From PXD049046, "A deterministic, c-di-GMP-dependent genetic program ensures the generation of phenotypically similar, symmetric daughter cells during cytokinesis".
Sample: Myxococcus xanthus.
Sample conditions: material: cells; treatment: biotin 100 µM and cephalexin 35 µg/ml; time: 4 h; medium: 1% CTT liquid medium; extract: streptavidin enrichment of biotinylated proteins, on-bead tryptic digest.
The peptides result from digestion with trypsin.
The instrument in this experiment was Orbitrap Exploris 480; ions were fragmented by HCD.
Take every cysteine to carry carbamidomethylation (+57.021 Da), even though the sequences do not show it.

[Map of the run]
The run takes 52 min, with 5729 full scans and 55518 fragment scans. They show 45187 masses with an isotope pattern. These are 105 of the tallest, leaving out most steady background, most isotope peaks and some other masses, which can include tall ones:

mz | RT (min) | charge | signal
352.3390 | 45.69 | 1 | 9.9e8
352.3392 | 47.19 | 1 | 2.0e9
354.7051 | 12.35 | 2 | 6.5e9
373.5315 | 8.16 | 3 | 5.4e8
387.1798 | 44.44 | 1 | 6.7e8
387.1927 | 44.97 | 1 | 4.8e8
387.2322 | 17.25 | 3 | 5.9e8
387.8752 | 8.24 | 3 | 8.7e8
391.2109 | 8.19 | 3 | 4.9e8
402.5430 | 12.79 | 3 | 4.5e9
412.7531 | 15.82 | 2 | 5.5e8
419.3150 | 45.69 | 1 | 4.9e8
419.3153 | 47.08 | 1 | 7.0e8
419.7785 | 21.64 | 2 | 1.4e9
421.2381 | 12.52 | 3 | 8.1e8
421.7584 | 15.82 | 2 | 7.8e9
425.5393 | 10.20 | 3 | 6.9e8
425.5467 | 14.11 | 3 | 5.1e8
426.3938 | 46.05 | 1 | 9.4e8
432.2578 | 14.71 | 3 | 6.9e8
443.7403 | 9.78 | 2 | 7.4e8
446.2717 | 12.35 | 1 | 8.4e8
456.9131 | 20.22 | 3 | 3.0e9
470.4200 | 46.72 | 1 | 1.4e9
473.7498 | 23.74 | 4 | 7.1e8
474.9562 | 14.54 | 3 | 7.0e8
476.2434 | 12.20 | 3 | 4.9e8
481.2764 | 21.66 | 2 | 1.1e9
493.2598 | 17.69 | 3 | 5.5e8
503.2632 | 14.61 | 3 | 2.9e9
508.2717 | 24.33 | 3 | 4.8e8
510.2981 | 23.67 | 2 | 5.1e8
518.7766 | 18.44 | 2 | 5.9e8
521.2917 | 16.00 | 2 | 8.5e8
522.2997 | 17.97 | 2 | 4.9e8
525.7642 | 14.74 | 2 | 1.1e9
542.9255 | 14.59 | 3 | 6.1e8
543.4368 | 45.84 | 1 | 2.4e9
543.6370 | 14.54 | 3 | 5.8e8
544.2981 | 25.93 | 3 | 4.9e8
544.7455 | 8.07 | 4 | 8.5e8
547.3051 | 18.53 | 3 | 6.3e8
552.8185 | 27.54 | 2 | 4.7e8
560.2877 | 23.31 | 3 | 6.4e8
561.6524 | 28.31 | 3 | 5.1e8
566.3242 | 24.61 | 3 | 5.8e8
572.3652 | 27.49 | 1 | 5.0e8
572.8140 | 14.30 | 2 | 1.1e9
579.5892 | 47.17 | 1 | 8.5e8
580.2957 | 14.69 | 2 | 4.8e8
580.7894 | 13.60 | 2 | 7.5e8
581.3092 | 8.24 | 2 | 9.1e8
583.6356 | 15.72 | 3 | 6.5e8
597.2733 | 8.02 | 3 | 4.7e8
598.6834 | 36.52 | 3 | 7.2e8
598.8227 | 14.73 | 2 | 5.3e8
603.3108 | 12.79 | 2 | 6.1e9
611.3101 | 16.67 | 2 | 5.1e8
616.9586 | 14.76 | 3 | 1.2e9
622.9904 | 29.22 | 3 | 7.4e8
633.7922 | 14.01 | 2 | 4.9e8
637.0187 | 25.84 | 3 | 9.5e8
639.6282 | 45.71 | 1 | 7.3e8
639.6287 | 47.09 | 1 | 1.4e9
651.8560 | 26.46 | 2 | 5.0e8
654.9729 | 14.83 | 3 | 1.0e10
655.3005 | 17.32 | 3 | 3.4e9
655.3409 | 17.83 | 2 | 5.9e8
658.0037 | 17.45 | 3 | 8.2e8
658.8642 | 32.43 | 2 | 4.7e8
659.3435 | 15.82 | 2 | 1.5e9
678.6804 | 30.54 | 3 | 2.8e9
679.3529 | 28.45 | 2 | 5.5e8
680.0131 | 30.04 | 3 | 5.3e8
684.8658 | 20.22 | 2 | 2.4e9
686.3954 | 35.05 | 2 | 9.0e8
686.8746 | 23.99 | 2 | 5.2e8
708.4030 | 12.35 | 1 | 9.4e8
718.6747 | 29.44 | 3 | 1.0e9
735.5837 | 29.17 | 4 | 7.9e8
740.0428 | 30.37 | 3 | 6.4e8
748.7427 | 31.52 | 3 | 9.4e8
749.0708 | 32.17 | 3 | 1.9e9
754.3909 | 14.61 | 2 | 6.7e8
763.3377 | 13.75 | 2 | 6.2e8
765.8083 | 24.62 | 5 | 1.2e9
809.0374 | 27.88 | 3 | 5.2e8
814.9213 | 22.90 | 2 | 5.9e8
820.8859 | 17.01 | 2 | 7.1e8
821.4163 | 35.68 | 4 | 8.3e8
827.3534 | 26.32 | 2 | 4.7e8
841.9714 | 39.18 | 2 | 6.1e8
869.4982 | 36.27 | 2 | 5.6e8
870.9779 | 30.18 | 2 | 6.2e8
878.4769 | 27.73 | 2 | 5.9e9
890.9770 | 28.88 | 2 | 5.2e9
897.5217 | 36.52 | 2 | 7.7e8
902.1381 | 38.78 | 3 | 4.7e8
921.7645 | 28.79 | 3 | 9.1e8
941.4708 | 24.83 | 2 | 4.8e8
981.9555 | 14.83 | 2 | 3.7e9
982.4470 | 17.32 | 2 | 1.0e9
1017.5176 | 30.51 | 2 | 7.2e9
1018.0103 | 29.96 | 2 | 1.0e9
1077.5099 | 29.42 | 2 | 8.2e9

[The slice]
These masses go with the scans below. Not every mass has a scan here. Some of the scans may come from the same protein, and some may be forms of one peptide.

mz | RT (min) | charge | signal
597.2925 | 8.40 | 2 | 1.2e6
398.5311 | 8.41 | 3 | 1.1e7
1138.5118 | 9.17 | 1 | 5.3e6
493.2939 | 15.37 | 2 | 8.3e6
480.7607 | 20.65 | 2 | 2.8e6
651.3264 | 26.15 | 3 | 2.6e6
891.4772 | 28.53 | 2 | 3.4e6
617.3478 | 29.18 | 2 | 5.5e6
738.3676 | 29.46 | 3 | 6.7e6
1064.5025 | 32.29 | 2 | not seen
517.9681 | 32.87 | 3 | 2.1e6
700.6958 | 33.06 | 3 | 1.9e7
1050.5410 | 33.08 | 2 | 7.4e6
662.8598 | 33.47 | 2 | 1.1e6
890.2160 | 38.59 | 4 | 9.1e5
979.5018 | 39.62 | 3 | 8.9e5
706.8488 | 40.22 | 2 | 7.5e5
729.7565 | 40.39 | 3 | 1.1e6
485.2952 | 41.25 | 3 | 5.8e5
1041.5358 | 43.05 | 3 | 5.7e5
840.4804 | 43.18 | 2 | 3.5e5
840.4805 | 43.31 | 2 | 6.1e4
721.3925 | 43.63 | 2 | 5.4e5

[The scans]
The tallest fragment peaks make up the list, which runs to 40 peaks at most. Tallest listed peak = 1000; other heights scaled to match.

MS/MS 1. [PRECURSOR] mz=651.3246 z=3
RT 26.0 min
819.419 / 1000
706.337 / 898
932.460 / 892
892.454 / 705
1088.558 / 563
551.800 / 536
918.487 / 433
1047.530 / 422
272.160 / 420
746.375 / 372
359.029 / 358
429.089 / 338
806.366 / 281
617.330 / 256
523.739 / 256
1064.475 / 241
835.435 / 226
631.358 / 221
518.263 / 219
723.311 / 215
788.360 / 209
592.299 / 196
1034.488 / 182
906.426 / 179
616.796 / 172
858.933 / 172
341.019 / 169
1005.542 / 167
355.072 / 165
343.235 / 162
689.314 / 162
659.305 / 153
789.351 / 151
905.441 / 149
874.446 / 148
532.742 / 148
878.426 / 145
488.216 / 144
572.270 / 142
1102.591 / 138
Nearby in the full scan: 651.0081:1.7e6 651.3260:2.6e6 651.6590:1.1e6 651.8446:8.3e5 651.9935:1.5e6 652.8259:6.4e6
Top candidate: VQQESSFVEVLNQETSK
Match confidence: 99%
From: ATPase, AAA family (MXAN_5666, Q1D0L9)
Ions assigned:
* 572.270 = b5+
* 592.299 = y5+
* 659.305 = b6+
* 689.314 = y6-NH3+
* 706.337 = y6+
* 788.360 = b7-H2O+
* 789.351 = b7-NH3+
* 806.366 = b7+
* 819.419 = y7+
* 905.441 = b8+
* 918.487 = y8+
* 1034.488 = b9+
* 1047.530 = y9+

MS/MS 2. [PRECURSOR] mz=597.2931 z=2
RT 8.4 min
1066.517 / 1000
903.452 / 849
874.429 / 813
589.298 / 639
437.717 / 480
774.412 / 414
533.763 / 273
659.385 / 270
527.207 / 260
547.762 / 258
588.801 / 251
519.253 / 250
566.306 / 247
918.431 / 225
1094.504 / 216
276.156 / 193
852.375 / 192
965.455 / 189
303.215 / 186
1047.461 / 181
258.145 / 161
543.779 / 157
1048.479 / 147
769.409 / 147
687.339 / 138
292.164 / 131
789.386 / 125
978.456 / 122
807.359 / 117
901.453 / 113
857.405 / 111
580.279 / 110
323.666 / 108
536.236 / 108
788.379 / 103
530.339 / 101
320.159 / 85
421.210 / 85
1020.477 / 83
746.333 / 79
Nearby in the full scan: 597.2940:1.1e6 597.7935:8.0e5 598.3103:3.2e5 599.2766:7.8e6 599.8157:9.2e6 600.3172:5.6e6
Top candidate: VGYPTRDEEK
Match confidence: 99%
From: ATPase, AAA family (MXAN_5666, Q1D0L9)
Ions assigned:
* 258.145 = y2-H2O+
* 276.156 = y2+
* 292.164 = a3+
* 320.159 = b3+
* 437.717 = y7++
* 519.253 = y8++
* 547.762 = y9++
* 789.386 = b7+
* 857.405 = y7-NH3+
* 874.429 = y7+
* 918.431 = b8+
* 1020.477 = y8-NH3+
* 1047.461 = b9+
* 1094.504 = y9+
Another precursor seems to contribute: KYEDEINKR [z=2] - y2+ 303.215, b3+ 421.210, y4+ 530.339, b4+ 536.236, y5+ 659.385, y6+ 774.412, y7+ 903.452, y8+ 1066.517

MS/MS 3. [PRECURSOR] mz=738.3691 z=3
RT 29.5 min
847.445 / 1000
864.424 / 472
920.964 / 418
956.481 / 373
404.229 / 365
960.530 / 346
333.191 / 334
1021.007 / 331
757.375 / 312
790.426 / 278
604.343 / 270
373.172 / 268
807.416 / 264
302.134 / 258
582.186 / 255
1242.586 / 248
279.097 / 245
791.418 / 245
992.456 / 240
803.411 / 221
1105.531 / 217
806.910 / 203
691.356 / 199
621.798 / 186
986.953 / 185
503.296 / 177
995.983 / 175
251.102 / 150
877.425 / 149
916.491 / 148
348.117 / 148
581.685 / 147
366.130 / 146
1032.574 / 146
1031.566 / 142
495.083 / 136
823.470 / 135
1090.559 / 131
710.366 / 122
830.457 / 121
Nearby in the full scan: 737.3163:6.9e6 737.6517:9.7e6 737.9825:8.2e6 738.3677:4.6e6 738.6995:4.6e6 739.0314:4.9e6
Top candidate: TAEALDVASLHLDADGVLSCR
Match confidence: 99%
From: DUF1285 domain-containing protein (MXAN_1440, Q1DCC6)
Ions assigned:
* 302.134 = b3+
* 373.172 = b4+
* 621.798 = y11++
* 691.356 = y6+
* 757.375 = y14++
* 806.910 = y15++
* 807.416 = y15++ 13C
* 864.424 = y16++
* 877.425 = y8+
* 920.964 = y17++
* 956.481 = y18++
* 1021.007 = y19++
* 1090.559 = b11-H2O+
* 1105.531 = y10+
* 1242.586 = y11+

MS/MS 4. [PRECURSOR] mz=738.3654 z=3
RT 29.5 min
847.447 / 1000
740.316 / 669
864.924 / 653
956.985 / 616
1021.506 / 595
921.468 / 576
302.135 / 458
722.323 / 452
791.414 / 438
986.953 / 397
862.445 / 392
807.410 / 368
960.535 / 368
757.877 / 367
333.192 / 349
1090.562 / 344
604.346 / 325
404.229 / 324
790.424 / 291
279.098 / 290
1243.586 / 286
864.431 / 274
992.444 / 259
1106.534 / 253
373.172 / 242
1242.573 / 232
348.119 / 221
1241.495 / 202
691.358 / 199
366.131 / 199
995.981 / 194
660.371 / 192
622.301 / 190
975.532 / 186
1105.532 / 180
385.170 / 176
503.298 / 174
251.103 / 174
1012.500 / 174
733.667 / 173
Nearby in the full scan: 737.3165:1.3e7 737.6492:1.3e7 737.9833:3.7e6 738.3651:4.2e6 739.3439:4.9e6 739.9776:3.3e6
Same precursor as scan 3 and at about the same time. The peaks in common include scan 3's b3+, b4+, y6+, y10+, y11+ and y16++.
Top candidate: TAEALDVASLHLDADGVLSCR
Match confidence: 90%
From: DUF1285 domain-containing protein (MXAN_1440, Q1DCC6)
Ions assigned:
* 302.135 = b3+
* 373.172 = b4+
* 691.358 = y6+
* 864.431 = y16++
* 992.444 = y9+
* 1012.500 = y19-NH3++
* 1090.562 = b11-H2O+
* 1105.532 = y10+
* 1242.573 = y11+
* 1243.586 = y11+ 13C
Another precursor seems to contribute: DKSDDMYASIDLAMDKIER [z=3] - y5+ 660.371, y6+ 791.414, y7+ 862.445, y8+ 975.532, b11+ 1241.495

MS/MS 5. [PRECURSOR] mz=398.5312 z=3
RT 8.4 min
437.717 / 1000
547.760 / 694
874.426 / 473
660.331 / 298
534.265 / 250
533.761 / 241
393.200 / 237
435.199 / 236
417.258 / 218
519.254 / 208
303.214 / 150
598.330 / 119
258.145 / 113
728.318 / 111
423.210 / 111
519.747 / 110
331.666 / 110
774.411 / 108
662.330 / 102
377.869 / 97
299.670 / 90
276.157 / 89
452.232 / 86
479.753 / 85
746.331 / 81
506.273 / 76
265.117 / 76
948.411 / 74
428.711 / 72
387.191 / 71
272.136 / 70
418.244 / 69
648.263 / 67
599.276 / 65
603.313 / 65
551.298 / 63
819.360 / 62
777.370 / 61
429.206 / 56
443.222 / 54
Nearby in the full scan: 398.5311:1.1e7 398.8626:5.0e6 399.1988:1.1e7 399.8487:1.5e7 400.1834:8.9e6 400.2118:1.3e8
The same neutral mass as scan 2, at another charge and at about the same time. Shared peaks include scan 2's y2+, y7+, y7++, y8++ and y9++.
Top candidate: VGYPTRDEEK
Match confidence: 99%
From: ATPase, AAA family (MXAN_5666, Q1D0L9)
Ions assigned:
* 258.145 = y2-H2O+
* 272.136 = internal RD
* 276.157 = y2+
* 387.191 = y3-H2O+
* 428.711 = y7-H2O++
* 429.206 = y7-NH3++
* 437.717 = y7++
* 519.254 = y8++
* 547.760 = y9++
* 599.276 = internal PTRDE
* 728.318 = internal PTRDEE
* 777.370 = y6+
* 874.426 = y7+

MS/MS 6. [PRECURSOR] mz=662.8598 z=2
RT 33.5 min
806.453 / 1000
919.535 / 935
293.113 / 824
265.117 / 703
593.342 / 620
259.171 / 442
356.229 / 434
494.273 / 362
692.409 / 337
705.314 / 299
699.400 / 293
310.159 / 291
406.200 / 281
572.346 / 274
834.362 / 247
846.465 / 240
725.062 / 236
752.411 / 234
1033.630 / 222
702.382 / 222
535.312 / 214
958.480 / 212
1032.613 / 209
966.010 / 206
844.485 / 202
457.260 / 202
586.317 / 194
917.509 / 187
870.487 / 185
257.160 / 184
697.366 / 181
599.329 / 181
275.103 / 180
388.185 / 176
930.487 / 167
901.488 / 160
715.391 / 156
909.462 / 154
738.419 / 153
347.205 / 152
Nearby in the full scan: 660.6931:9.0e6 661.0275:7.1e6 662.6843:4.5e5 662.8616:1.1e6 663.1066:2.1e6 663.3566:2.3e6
Top candidate: EYILNVVFATR
Match confidence: 90%
From: ATPase, AAA family (MXAN_5666, Q1D0L9)
Ions assigned:
* 265.117 = a2+
* 275.103 = b2-H2O+
* 293.113 = b2+
* 347.205 = y3+
* 388.185 = b3-H2O+
* 406.200 = b3+
* 494.273 = y4+
* 593.342 = y5+
* 692.409 = y6+
* 806.453 = y7+
* 919.535 = y8+
* 1032.613 = y9+

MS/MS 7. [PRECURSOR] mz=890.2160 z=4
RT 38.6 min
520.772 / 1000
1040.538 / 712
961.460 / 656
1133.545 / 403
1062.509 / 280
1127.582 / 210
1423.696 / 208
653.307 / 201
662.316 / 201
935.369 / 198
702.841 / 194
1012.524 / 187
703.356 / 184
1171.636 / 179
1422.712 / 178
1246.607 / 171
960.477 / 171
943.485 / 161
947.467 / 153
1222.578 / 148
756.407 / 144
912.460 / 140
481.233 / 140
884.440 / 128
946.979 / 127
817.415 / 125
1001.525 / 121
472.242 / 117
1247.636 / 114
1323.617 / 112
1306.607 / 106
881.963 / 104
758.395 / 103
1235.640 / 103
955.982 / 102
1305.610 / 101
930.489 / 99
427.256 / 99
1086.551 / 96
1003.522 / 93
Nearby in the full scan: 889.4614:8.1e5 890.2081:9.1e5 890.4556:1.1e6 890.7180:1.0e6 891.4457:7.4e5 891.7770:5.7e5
Top candidate: ELTQNAHKYPSIDQVVSIFTFVPPAETAAANAK
Match confidence: 60%
From: Export protein (BHS09_32730, A0AAE6G5M7), if the peptide is right
Ions assigned:
* 472.242 = b4+
* 520.772 = y11++
* 912.460 = b16++
* 943.485 = y10+
* 946.979 = b17-H2O++
* 947.467 = b17-NH3++
* 955.982 = b17++
* 1003.522 = b18-H2O++
* 1012.524 = b18++
* 1040.538 = y11+
* 1127.582 = b20-H2O++

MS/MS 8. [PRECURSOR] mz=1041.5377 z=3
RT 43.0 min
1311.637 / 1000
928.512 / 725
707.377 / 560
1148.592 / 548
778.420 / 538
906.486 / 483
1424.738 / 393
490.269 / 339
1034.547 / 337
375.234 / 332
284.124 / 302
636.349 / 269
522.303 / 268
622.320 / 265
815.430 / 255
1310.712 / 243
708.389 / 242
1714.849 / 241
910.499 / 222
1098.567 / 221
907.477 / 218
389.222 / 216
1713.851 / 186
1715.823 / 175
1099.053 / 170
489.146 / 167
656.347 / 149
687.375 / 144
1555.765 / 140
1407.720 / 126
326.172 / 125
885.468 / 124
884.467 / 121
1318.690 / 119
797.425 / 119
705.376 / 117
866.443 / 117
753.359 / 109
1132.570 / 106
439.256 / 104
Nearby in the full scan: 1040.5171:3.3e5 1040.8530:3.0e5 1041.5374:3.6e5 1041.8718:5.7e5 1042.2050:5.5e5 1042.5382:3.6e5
Top candidate: IQFTPDLLPADVVGTMIYNQQAANFTVR
Match confidence: 99%
From: ATPase, AAA family (MXAN_5666, Q1D0L9)
Ions assigned:
* 284.124 = internal PAD
* 326.172 = internal PDL
* 375.234 = y3+
* 389.222 = b3+
* 439.256 = internal PDLL
* 490.269 = b4+
* 522.303 = y4+
* 636.349 = y5+
* 707.377 = y6+
* 778.420 = y7+
* 797.425 = b7-H2O+
* 815.430 = b7+
* 906.486 = y8+
* 910.499 = b8-H2O+
* 928.512 = b8+
* 1034.547 = y9+
* 1148.592 = y10+
* 1310.712 = b12+
* 1311.637 = y11+
* 1407.720 = y12-NH3+
* 1424.738 = y12+
* 1555.765 = y13+
* 1713.851 = y15+
* 1714.849 = y15+ 13C

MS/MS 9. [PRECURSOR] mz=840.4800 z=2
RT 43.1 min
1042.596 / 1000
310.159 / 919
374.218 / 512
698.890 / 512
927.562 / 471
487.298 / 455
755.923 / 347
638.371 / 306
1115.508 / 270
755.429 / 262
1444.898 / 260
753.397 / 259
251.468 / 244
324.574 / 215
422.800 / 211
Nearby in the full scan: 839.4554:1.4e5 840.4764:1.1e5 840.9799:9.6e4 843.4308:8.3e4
Top candidate: LGLK[+226.0776]DVELVLGAAR
Match confidence: 40%
From: 3-hydroxyisobutyrate dehydrogenase family protein (MXAN_4748, Q1D363), if the peptide is right
Ions assigned:
* 374.218 = y4+
* 487.298 = y5+
* 638.371 = b4+
* 698.890 = y11++
* 753.397 = b5+
* 755.429 = y12++
* 927.562 = y9+
* 1042.596 = y10+

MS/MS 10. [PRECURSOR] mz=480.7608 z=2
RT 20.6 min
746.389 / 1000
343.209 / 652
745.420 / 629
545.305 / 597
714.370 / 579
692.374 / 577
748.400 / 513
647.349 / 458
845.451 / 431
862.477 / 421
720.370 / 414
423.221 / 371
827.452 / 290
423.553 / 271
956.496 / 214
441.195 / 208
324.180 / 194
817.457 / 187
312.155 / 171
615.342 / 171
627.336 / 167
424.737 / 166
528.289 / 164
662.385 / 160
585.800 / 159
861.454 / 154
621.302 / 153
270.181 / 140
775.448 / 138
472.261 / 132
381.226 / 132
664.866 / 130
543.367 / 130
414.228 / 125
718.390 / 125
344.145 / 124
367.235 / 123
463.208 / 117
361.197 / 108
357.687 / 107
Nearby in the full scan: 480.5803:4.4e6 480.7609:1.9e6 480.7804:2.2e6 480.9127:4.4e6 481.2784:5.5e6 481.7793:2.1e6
Top candidate: VFDRVEVP
Match confidence: 95%
From: ATPase, AAA family (MXAN_5666, Q1D0L9)
Ions assigned:
* 357.687 = y6++
* 414.228 = b7-H2O++
* 423.221 = b7++
* 714.370 = y6+
* 746.389 = b6+
* 817.457 = a7+
* 827.452 = b7-H2O+
* 845.451 = b7+
* 861.454 = y7+

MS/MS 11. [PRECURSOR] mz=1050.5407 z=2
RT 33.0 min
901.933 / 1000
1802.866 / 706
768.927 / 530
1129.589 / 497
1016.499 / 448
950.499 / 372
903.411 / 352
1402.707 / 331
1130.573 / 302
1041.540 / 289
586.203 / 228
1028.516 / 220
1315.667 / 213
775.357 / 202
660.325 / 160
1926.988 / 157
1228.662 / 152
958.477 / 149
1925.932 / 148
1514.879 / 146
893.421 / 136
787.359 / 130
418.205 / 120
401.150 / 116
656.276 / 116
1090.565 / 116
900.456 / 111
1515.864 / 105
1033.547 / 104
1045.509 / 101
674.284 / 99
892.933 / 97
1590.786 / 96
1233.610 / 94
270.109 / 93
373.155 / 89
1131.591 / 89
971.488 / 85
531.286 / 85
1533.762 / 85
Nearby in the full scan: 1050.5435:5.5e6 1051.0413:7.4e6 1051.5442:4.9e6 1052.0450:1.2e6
Top candidate: ALIPDGMSSVLLQDEINER
Match confidence: 90%
From: Export protein (BHS09_32730, A0AAE6G5M7)
Ions assigned:
* 270.109 = internal PDG
* 401.150 = internal PDGM
* 418.205 = y3+
* 531.286 = y4+
* 660.325 = y5+
* 775.357 = y6+
* 892.933 = y16-H2O++
* 893.421 = y16-NH3++
* 901.933 = y16++
* 903.411 = y7+
* 958.477 = y17++
* 971.488 = b10+
* 1016.499 = y8+
* 1041.540 = precursor-H2O++
* 1129.589 = y9+
* 1228.662 = y10+
* 1315.667 = y11+
* 1402.707 = y12+
* 1533.762 = y13+
* 1590.786 = y14+
* 1802.866 = y16+
* 1925.932 = b18+

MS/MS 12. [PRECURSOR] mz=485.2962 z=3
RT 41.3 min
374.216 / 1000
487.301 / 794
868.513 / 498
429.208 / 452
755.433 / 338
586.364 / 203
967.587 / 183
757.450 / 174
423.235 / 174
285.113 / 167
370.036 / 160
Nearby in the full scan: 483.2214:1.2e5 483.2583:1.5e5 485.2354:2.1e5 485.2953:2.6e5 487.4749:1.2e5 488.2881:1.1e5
Top candidate: LGLKDVELVLGAAR
Match confidence: 90%
From: 3-hydroxyisobutyrate dehydrogenase family protein (MXAN_4748, Q1D363)
Ions assigned:
* 374.216 = y4+
* 487.301 = y5+
* 586.364 = y6+
* 755.433 = b7+
* 868.513 = b8+
* 967.587 = b9+

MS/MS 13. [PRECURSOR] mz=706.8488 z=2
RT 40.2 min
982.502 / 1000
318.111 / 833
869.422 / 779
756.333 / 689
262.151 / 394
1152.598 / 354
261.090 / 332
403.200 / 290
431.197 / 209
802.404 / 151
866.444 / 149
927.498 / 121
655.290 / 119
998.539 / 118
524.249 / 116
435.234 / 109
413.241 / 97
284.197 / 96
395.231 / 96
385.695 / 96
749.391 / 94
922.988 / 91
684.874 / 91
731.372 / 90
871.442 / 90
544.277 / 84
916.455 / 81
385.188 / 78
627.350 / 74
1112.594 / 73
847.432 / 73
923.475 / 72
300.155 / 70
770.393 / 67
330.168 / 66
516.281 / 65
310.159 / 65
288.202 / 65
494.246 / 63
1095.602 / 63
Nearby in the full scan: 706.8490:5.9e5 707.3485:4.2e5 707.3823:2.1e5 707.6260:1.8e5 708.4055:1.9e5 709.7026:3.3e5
Top candidate: MEGILLTMFDSR
Match confidence: 99%
From: Chromosome partitioning protein ParA (parA, Q1CVJ3)
Ions assigned:
* 261.090 = b2+
* 262.151 = y2+
* 284.197 = internal GIL
* 300.155 = internal EGI
* 318.111 = b3+
* 403.200 = a4+
* 413.241 = internal EGIL
* 431.197 = b4+
* 516.281 = a5+
* 524.249 = y4+
* 544.277 = b5+
* 655.290 = y5+
* 756.333 = y6+
* 869.422 = y7+
* 871.442 = b8-H2O+
* 982.502 = y8+
* 1095.602 = y9+
* 1152.598 = y10+

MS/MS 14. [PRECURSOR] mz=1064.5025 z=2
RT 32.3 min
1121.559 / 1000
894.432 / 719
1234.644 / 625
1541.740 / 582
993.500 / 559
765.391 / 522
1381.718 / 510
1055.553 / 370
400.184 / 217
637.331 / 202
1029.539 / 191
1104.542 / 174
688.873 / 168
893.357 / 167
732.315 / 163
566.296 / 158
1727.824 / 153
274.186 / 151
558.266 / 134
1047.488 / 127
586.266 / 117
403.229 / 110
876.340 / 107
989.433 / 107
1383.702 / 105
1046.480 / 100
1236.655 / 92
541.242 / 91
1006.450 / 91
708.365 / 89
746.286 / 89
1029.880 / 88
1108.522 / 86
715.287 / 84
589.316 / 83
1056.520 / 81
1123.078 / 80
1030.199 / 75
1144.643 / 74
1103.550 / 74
Top candidate: IGNDWCFIQVEGAAYEVR at M+1
Match confidence: 99%
From: DUF1285 domain-containing protein (MXAN_1440, Q1DCC6)
Ions assigned:
* 274.186 = y2+
* 400.184 = b4+
* 403.229 = y3+
* 558.266 = a5+
* 566.296 = y4+
* 586.266 = b5+
* 637.331 = y5+
* 708.365 = y6+
* 746.286 = b6+
* 765.391 = y7+
* 876.340 = b7-NH3+
* 893.357 = b7+
* 894.432 = y8+
* 989.433 = b8-NH3+
* 993.500 = y9+
* 1006.450 = b8+
* 1103.550 = y10-H2O+
* 1104.542 = y10-NH3+
* 1121.559 = y10+
* 1234.644 = y11+
* 1381.718 = y12+
* 1541.740 = y13+
* 1727.824 = y14+

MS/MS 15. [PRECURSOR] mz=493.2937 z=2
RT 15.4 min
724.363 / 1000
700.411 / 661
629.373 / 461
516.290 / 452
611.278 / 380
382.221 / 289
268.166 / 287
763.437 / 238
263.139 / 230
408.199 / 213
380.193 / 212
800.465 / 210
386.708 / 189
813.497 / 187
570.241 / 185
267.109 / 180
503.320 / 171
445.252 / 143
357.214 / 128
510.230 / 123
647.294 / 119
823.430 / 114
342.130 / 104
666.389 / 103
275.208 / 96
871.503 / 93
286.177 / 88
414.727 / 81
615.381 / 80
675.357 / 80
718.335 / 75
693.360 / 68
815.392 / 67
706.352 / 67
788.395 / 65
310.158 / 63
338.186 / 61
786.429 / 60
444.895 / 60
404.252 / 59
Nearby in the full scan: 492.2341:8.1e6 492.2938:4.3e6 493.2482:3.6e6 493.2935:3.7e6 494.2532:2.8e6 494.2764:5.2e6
Top candidate: ATIALAQAAR
Match confidence: 99%
From: ATPase, AAA family (MXAN_5666, Q1D0L9)
Ions assigned:
* 268.166 = b3-H2O+
* 286.177 = b3+
* 357.214 = b4+
* 445.252 = y4+
* 516.290 = y5+
* 629.373 = y6+
* 700.411 = y7+
* 813.497 = y8+

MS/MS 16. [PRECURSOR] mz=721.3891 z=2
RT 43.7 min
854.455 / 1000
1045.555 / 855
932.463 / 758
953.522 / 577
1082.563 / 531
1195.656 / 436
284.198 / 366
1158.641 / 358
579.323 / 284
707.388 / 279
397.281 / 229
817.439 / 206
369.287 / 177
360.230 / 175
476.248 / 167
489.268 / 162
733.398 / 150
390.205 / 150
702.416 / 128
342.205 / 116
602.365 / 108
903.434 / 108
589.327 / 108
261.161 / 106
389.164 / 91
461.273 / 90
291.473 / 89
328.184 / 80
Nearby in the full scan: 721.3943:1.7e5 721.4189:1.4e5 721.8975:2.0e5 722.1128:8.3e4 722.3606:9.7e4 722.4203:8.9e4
Top candidate: VFLEVFQSVFAR
Match confidence: 90%
From: 3-hydroxyisobutyrate dehydrogenase family protein (MXAN_4748, Q1D363)
Ions assigned:
* 261.161 = internal FL
* 342.205 = internal LEV
* 360.230 = b3+
* 390.205 = internal FLE
* 461.273 = a4+
* 489.268 = b4+
* 579.323 = y5+
* 589.327 = y10-H2O++
* 707.388 = y6+
* 854.455 = y7+
* 953.522 = y8+
* 1082.563 = y9+
* 1195.656 = y10+
Another precursor seems to contribute: LGLLIDDLLDVSR [z=2] - b3+ 284.198, b4+ 397.281, y4+ 476.248, y6+ 702.416, y7+ 817.439, y9+ 1045.555, y10+ 1158.641

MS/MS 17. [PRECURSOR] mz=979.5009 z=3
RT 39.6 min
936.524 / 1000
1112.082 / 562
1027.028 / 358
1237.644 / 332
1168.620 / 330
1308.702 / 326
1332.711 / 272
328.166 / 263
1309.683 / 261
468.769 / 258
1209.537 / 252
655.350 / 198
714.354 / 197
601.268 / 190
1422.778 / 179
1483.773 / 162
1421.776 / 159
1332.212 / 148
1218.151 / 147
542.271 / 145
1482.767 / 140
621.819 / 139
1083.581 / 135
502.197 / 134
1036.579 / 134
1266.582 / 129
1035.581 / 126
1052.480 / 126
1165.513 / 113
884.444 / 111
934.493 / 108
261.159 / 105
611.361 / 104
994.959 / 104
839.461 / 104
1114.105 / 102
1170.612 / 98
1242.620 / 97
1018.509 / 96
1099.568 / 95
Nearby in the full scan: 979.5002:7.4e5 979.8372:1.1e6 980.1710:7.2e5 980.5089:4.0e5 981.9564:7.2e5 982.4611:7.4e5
Top candidate: DASPMVLGLGQGQNFLASDVPALLEHTR
Match confidence: 99%
From: Glutamine--fructose-6-phosphate aminotransferase [isomerizing] (glmS, A0AAE6FX39)
Ions assigned:
* 261.159 = internal FL
* 328.166 = internal PMV
* 468.769 = y8++
* 502.197 = b5+
* 542.271 = y4+
* 601.268 = b6+
* 611.361 = internal PMVLGL
* 655.350 = y5+
* 714.354 = b7+
* 839.461 = y7+
* 884.444 = b9+
* 934.493 = y17++
* 936.524 = y8+
* 1018.509 = y19-NH3++
* 1027.028 = y19++
* 1035.581 = y9+
* 1036.579 = y9+ 13C
* 1083.581 = y20++
* 1112.082 = y21++
* 1168.620 = y22++
* 1218.151 = y23++
* 1237.644 = y11+
* 1308.702 = y12+
* 1332.212 = y25++
* 1332.711 = y25++ 13C
* 1421.776 = y13+
* 1422.778 = y13+ 13C

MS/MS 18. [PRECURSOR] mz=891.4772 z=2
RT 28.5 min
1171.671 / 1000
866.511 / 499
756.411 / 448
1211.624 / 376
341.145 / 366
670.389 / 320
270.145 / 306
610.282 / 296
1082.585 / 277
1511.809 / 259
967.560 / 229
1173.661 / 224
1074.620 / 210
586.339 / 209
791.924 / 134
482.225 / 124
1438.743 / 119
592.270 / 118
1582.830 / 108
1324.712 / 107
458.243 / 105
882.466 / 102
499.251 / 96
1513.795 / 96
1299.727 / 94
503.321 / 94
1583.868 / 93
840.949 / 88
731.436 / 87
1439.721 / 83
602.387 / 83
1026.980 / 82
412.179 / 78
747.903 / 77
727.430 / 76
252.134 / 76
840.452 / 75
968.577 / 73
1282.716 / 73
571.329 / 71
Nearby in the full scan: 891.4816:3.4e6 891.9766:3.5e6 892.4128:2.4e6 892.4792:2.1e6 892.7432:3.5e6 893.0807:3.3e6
Top candidate: IVMNLEDTPVPVAEVR
Match confidence: 90%
From: tRNA nuclease CdiA C-terminal domain-containing protein (MXAN_1899, Q1DB29)
Ions assigned:
* 458.243 = b4+
* 571.329 = b5+
* 670.389 = y6+
* 866.511 = y8+
* 882.466 = precursor-H2O++
* 967.560 = y9+
* 1082.585 = y10+
* 1211.624 = y11+
* 1324.712 = y12+
* 1438.743 = y13+
Another precursor seems to contribute: TPAPDQPPFVEVGSIVK [z=2] - b3+ 270.145, b5+ 482.225, y5+ 503.321, y6+ 602.387, b6+ 610.282, y7+ 731.436, y10+ 1074.620, y11+ 1171.671, y12+ 1299.727, y14+ 1511.809

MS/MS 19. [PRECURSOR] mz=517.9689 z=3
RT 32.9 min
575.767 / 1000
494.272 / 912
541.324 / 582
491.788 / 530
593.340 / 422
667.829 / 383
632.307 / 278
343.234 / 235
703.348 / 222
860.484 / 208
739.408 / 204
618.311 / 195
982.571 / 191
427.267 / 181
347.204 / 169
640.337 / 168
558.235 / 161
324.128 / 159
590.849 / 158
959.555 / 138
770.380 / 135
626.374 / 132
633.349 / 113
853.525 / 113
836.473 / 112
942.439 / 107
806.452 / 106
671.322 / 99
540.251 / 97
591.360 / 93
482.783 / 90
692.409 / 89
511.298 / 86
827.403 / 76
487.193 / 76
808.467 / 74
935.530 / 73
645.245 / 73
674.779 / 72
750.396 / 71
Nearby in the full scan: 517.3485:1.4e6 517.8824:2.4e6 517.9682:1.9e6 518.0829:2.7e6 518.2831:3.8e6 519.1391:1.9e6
Relative to scan 6, the neutral mass is about 227.18 Da heavier. Recurring here: scan 6's y3+, y4+, y5+, y6+ and y7+.
Top candidate: VKEYILNVVFATR
Match confidence: 99%
From: ATPase, AAA family (MXAN_5666, Q1D0L9)
Ions assigned:
* 347.204 = y3+
* 494.272 = y4+
* 593.340 = y5+
* 692.409 = y6+
* 806.452 = y7+
* 860.484 = b7+
* 959.555 = b8+
Another precursor seems to contribute: AHDYALVHQDIAAVVEASRPVPVK [z=5] - b3+ 324.128, y3+ 343.234, b4+ 487.193, b5+ 558.235, b7+ 770.380, y8+ 853.525, y9+ 982.571

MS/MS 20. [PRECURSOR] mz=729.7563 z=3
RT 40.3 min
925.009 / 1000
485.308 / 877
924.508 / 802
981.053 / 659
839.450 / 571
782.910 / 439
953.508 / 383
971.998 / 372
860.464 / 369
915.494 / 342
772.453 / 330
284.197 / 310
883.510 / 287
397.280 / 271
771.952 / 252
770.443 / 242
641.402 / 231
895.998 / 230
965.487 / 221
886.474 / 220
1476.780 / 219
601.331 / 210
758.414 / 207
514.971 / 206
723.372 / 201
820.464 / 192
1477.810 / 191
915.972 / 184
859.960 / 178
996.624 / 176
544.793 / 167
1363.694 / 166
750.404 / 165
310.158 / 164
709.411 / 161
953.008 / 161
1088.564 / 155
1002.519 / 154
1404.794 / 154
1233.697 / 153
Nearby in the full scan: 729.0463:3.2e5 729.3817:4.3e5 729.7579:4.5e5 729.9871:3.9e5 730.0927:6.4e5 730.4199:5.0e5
Top candidate: ILIGLLCN[+0.9840]GHVLLEGVPGLAK
Match confidence: 95%
From: ATPase, AAA family (MXAN_5666, Q1D0L9)
Ions assigned:
* 284.197 = internal LIG
* 397.280 = b4+
* 485.308 = y5+
* 641.402 = y7+
* 709.411 = b13++
* 770.443 = y8+
* 782.910 = y15++
* 839.450 = y16++
* 883.510 = y9+
* 895.998 = y17++
* 915.494 = y18-H2O++
* 924.508 = y18++
* 925.009 = y18++ 13C
* 981.053 = y19++
* 996.624 = y10+
* 1404.794 = y14+

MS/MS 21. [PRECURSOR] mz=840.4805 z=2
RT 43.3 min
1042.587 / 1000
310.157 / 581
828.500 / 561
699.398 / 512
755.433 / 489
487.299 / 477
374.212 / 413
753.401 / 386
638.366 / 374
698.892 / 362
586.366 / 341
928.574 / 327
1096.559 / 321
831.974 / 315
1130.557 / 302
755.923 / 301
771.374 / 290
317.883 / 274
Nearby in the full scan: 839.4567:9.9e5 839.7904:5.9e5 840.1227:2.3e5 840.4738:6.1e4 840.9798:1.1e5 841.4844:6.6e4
Compared with scan 12, the neutral mass is about 226.08 Da heavier. Shared peaks include that scan's y4+, y5+ and y6+.
Top candidate: LGLK[+226.0776]DVELVLGAAR
Match confidence: 90%
From: 3-hydroxyisobutyrate dehydrogenase family protein (MXAN_4748, Q1D363)
Ions assigned:
* 374.212 = y4+
* 487.299 = y5+
* 586.366 = y6+
* 638.366 = b4+
* 698.892 = y11++
* 699.398 = y11++ 13C
* 753.401 = b5+
* 755.433 = y12++
* 828.500 = y8+
* 831.974 = precursor-NH3++
* 1042.587 = y10+

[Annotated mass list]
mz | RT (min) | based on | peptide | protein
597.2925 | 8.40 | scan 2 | VGYPTRDEEK | ATPase, AAA family (Q1D0L9)
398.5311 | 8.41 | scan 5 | VGYPTRDEEK | ATPase, AAA family (Q1D0L9)
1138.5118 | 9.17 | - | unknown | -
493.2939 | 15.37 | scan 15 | ATIALAQAAR | ATPase, AAA family (Q1D0L9)
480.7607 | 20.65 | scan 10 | VFDRVEVP | ATPase, AAA family (Q1D0L9)
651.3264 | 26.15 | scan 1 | VQQESSFVEVLNQETSK | ATPase, AAA family (Q1D0L9)
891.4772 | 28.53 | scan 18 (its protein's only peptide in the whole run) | IVMNLEDTPVPVAEVR | tRNA nuclease CdiA C-terminal domain-containing protein (Q1DB29) (rests on one peptide)
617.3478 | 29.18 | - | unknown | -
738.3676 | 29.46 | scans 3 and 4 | TAEALDVASLHLDADGVLSCR | DUF1285 domain-containing protein (Q1DCC6)
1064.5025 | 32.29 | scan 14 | IGNDWCFIQVEGAAYEVR at M+1 | DUF1285 domain-containing protein (Q1DCC6)
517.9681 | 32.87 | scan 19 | VKEYILNVVFATR | ATPase, AAA family (Q1D0L9)
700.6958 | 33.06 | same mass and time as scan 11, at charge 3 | ALIPDGMSSVLLQDEINER | Export protein (A0AAE6G5M7)
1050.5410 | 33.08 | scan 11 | ALIPDGMSSVLLQDEINER | Export protein (A0AAE6G5M7)
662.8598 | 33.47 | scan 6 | EYILNVVFATR | ATPase, AAA family (Q1D0L9)
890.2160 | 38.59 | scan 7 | ELTQNAHKYPSIDQVVSIFTFVPPAETAAANAK (uncertain) | Export protein (A0AAE6G5M7), if the peptide is right
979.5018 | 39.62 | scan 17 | DASPMVLGLGQGQNFLASDVPALLEHTR | glmS
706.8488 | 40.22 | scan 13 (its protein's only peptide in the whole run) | MEGILLTMFDSR | parA (rests on one peptide)
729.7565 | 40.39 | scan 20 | ILIGLLCN[+0.9840]GHVLLEGVPGLAK | ATPase, AAA family (Q1D0L9)
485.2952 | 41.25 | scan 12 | LGLKDVELVLGAAR | 3-hydroxyisobutyrate dehydrogenase family protein (Q1D363)
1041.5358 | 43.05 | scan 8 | IQFTPDLLPADVVGTMIYNQQAANFTVR | ATPase, AAA family (Q1D0L9)
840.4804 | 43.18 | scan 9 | LGLK[+226.0776]DVELVLGAAR (only a guess) | 3-hydroxyisobutyrate dehydrogenase family protein (Q1D363), if the peptide is right
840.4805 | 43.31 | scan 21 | LGLK[+226.0776]DVELVLGAAR | 3-hydroxyisobutyrate dehydrogenase family protein (Q1D363)
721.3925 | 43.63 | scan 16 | VFLEVFQSVFAR | 3-hydroxyisobutyrate dehydrogenase family protein (Q1D363)

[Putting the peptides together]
- Scans 1, 2, 5, 6, 8, 10, 15, 19 and 20: 8 peptides of ATPase, AAA family (MXAN_5666, Q1D0L9). These scans cover residues 12-28, 40-60, 78-105, 183-192, 231-243, 265-274 and 322-329 of its 329 residues.
- Scans 3, 4 and 14: 2 peptides of DUF1285 domain-containing protein (MXAN_1440, Q1DCC6). These scans cover residues 66-83 and 101-121 of its 173 residues.
- Scans 12, 16 and 21: 2 peptides of 3-hydroxyisobutyrate dehydrogenase family protein (MXAN_4748, Q1D363). These scans cover residues 201-212 and 237-250 of its 296 residues. Scan 9 may belong here too.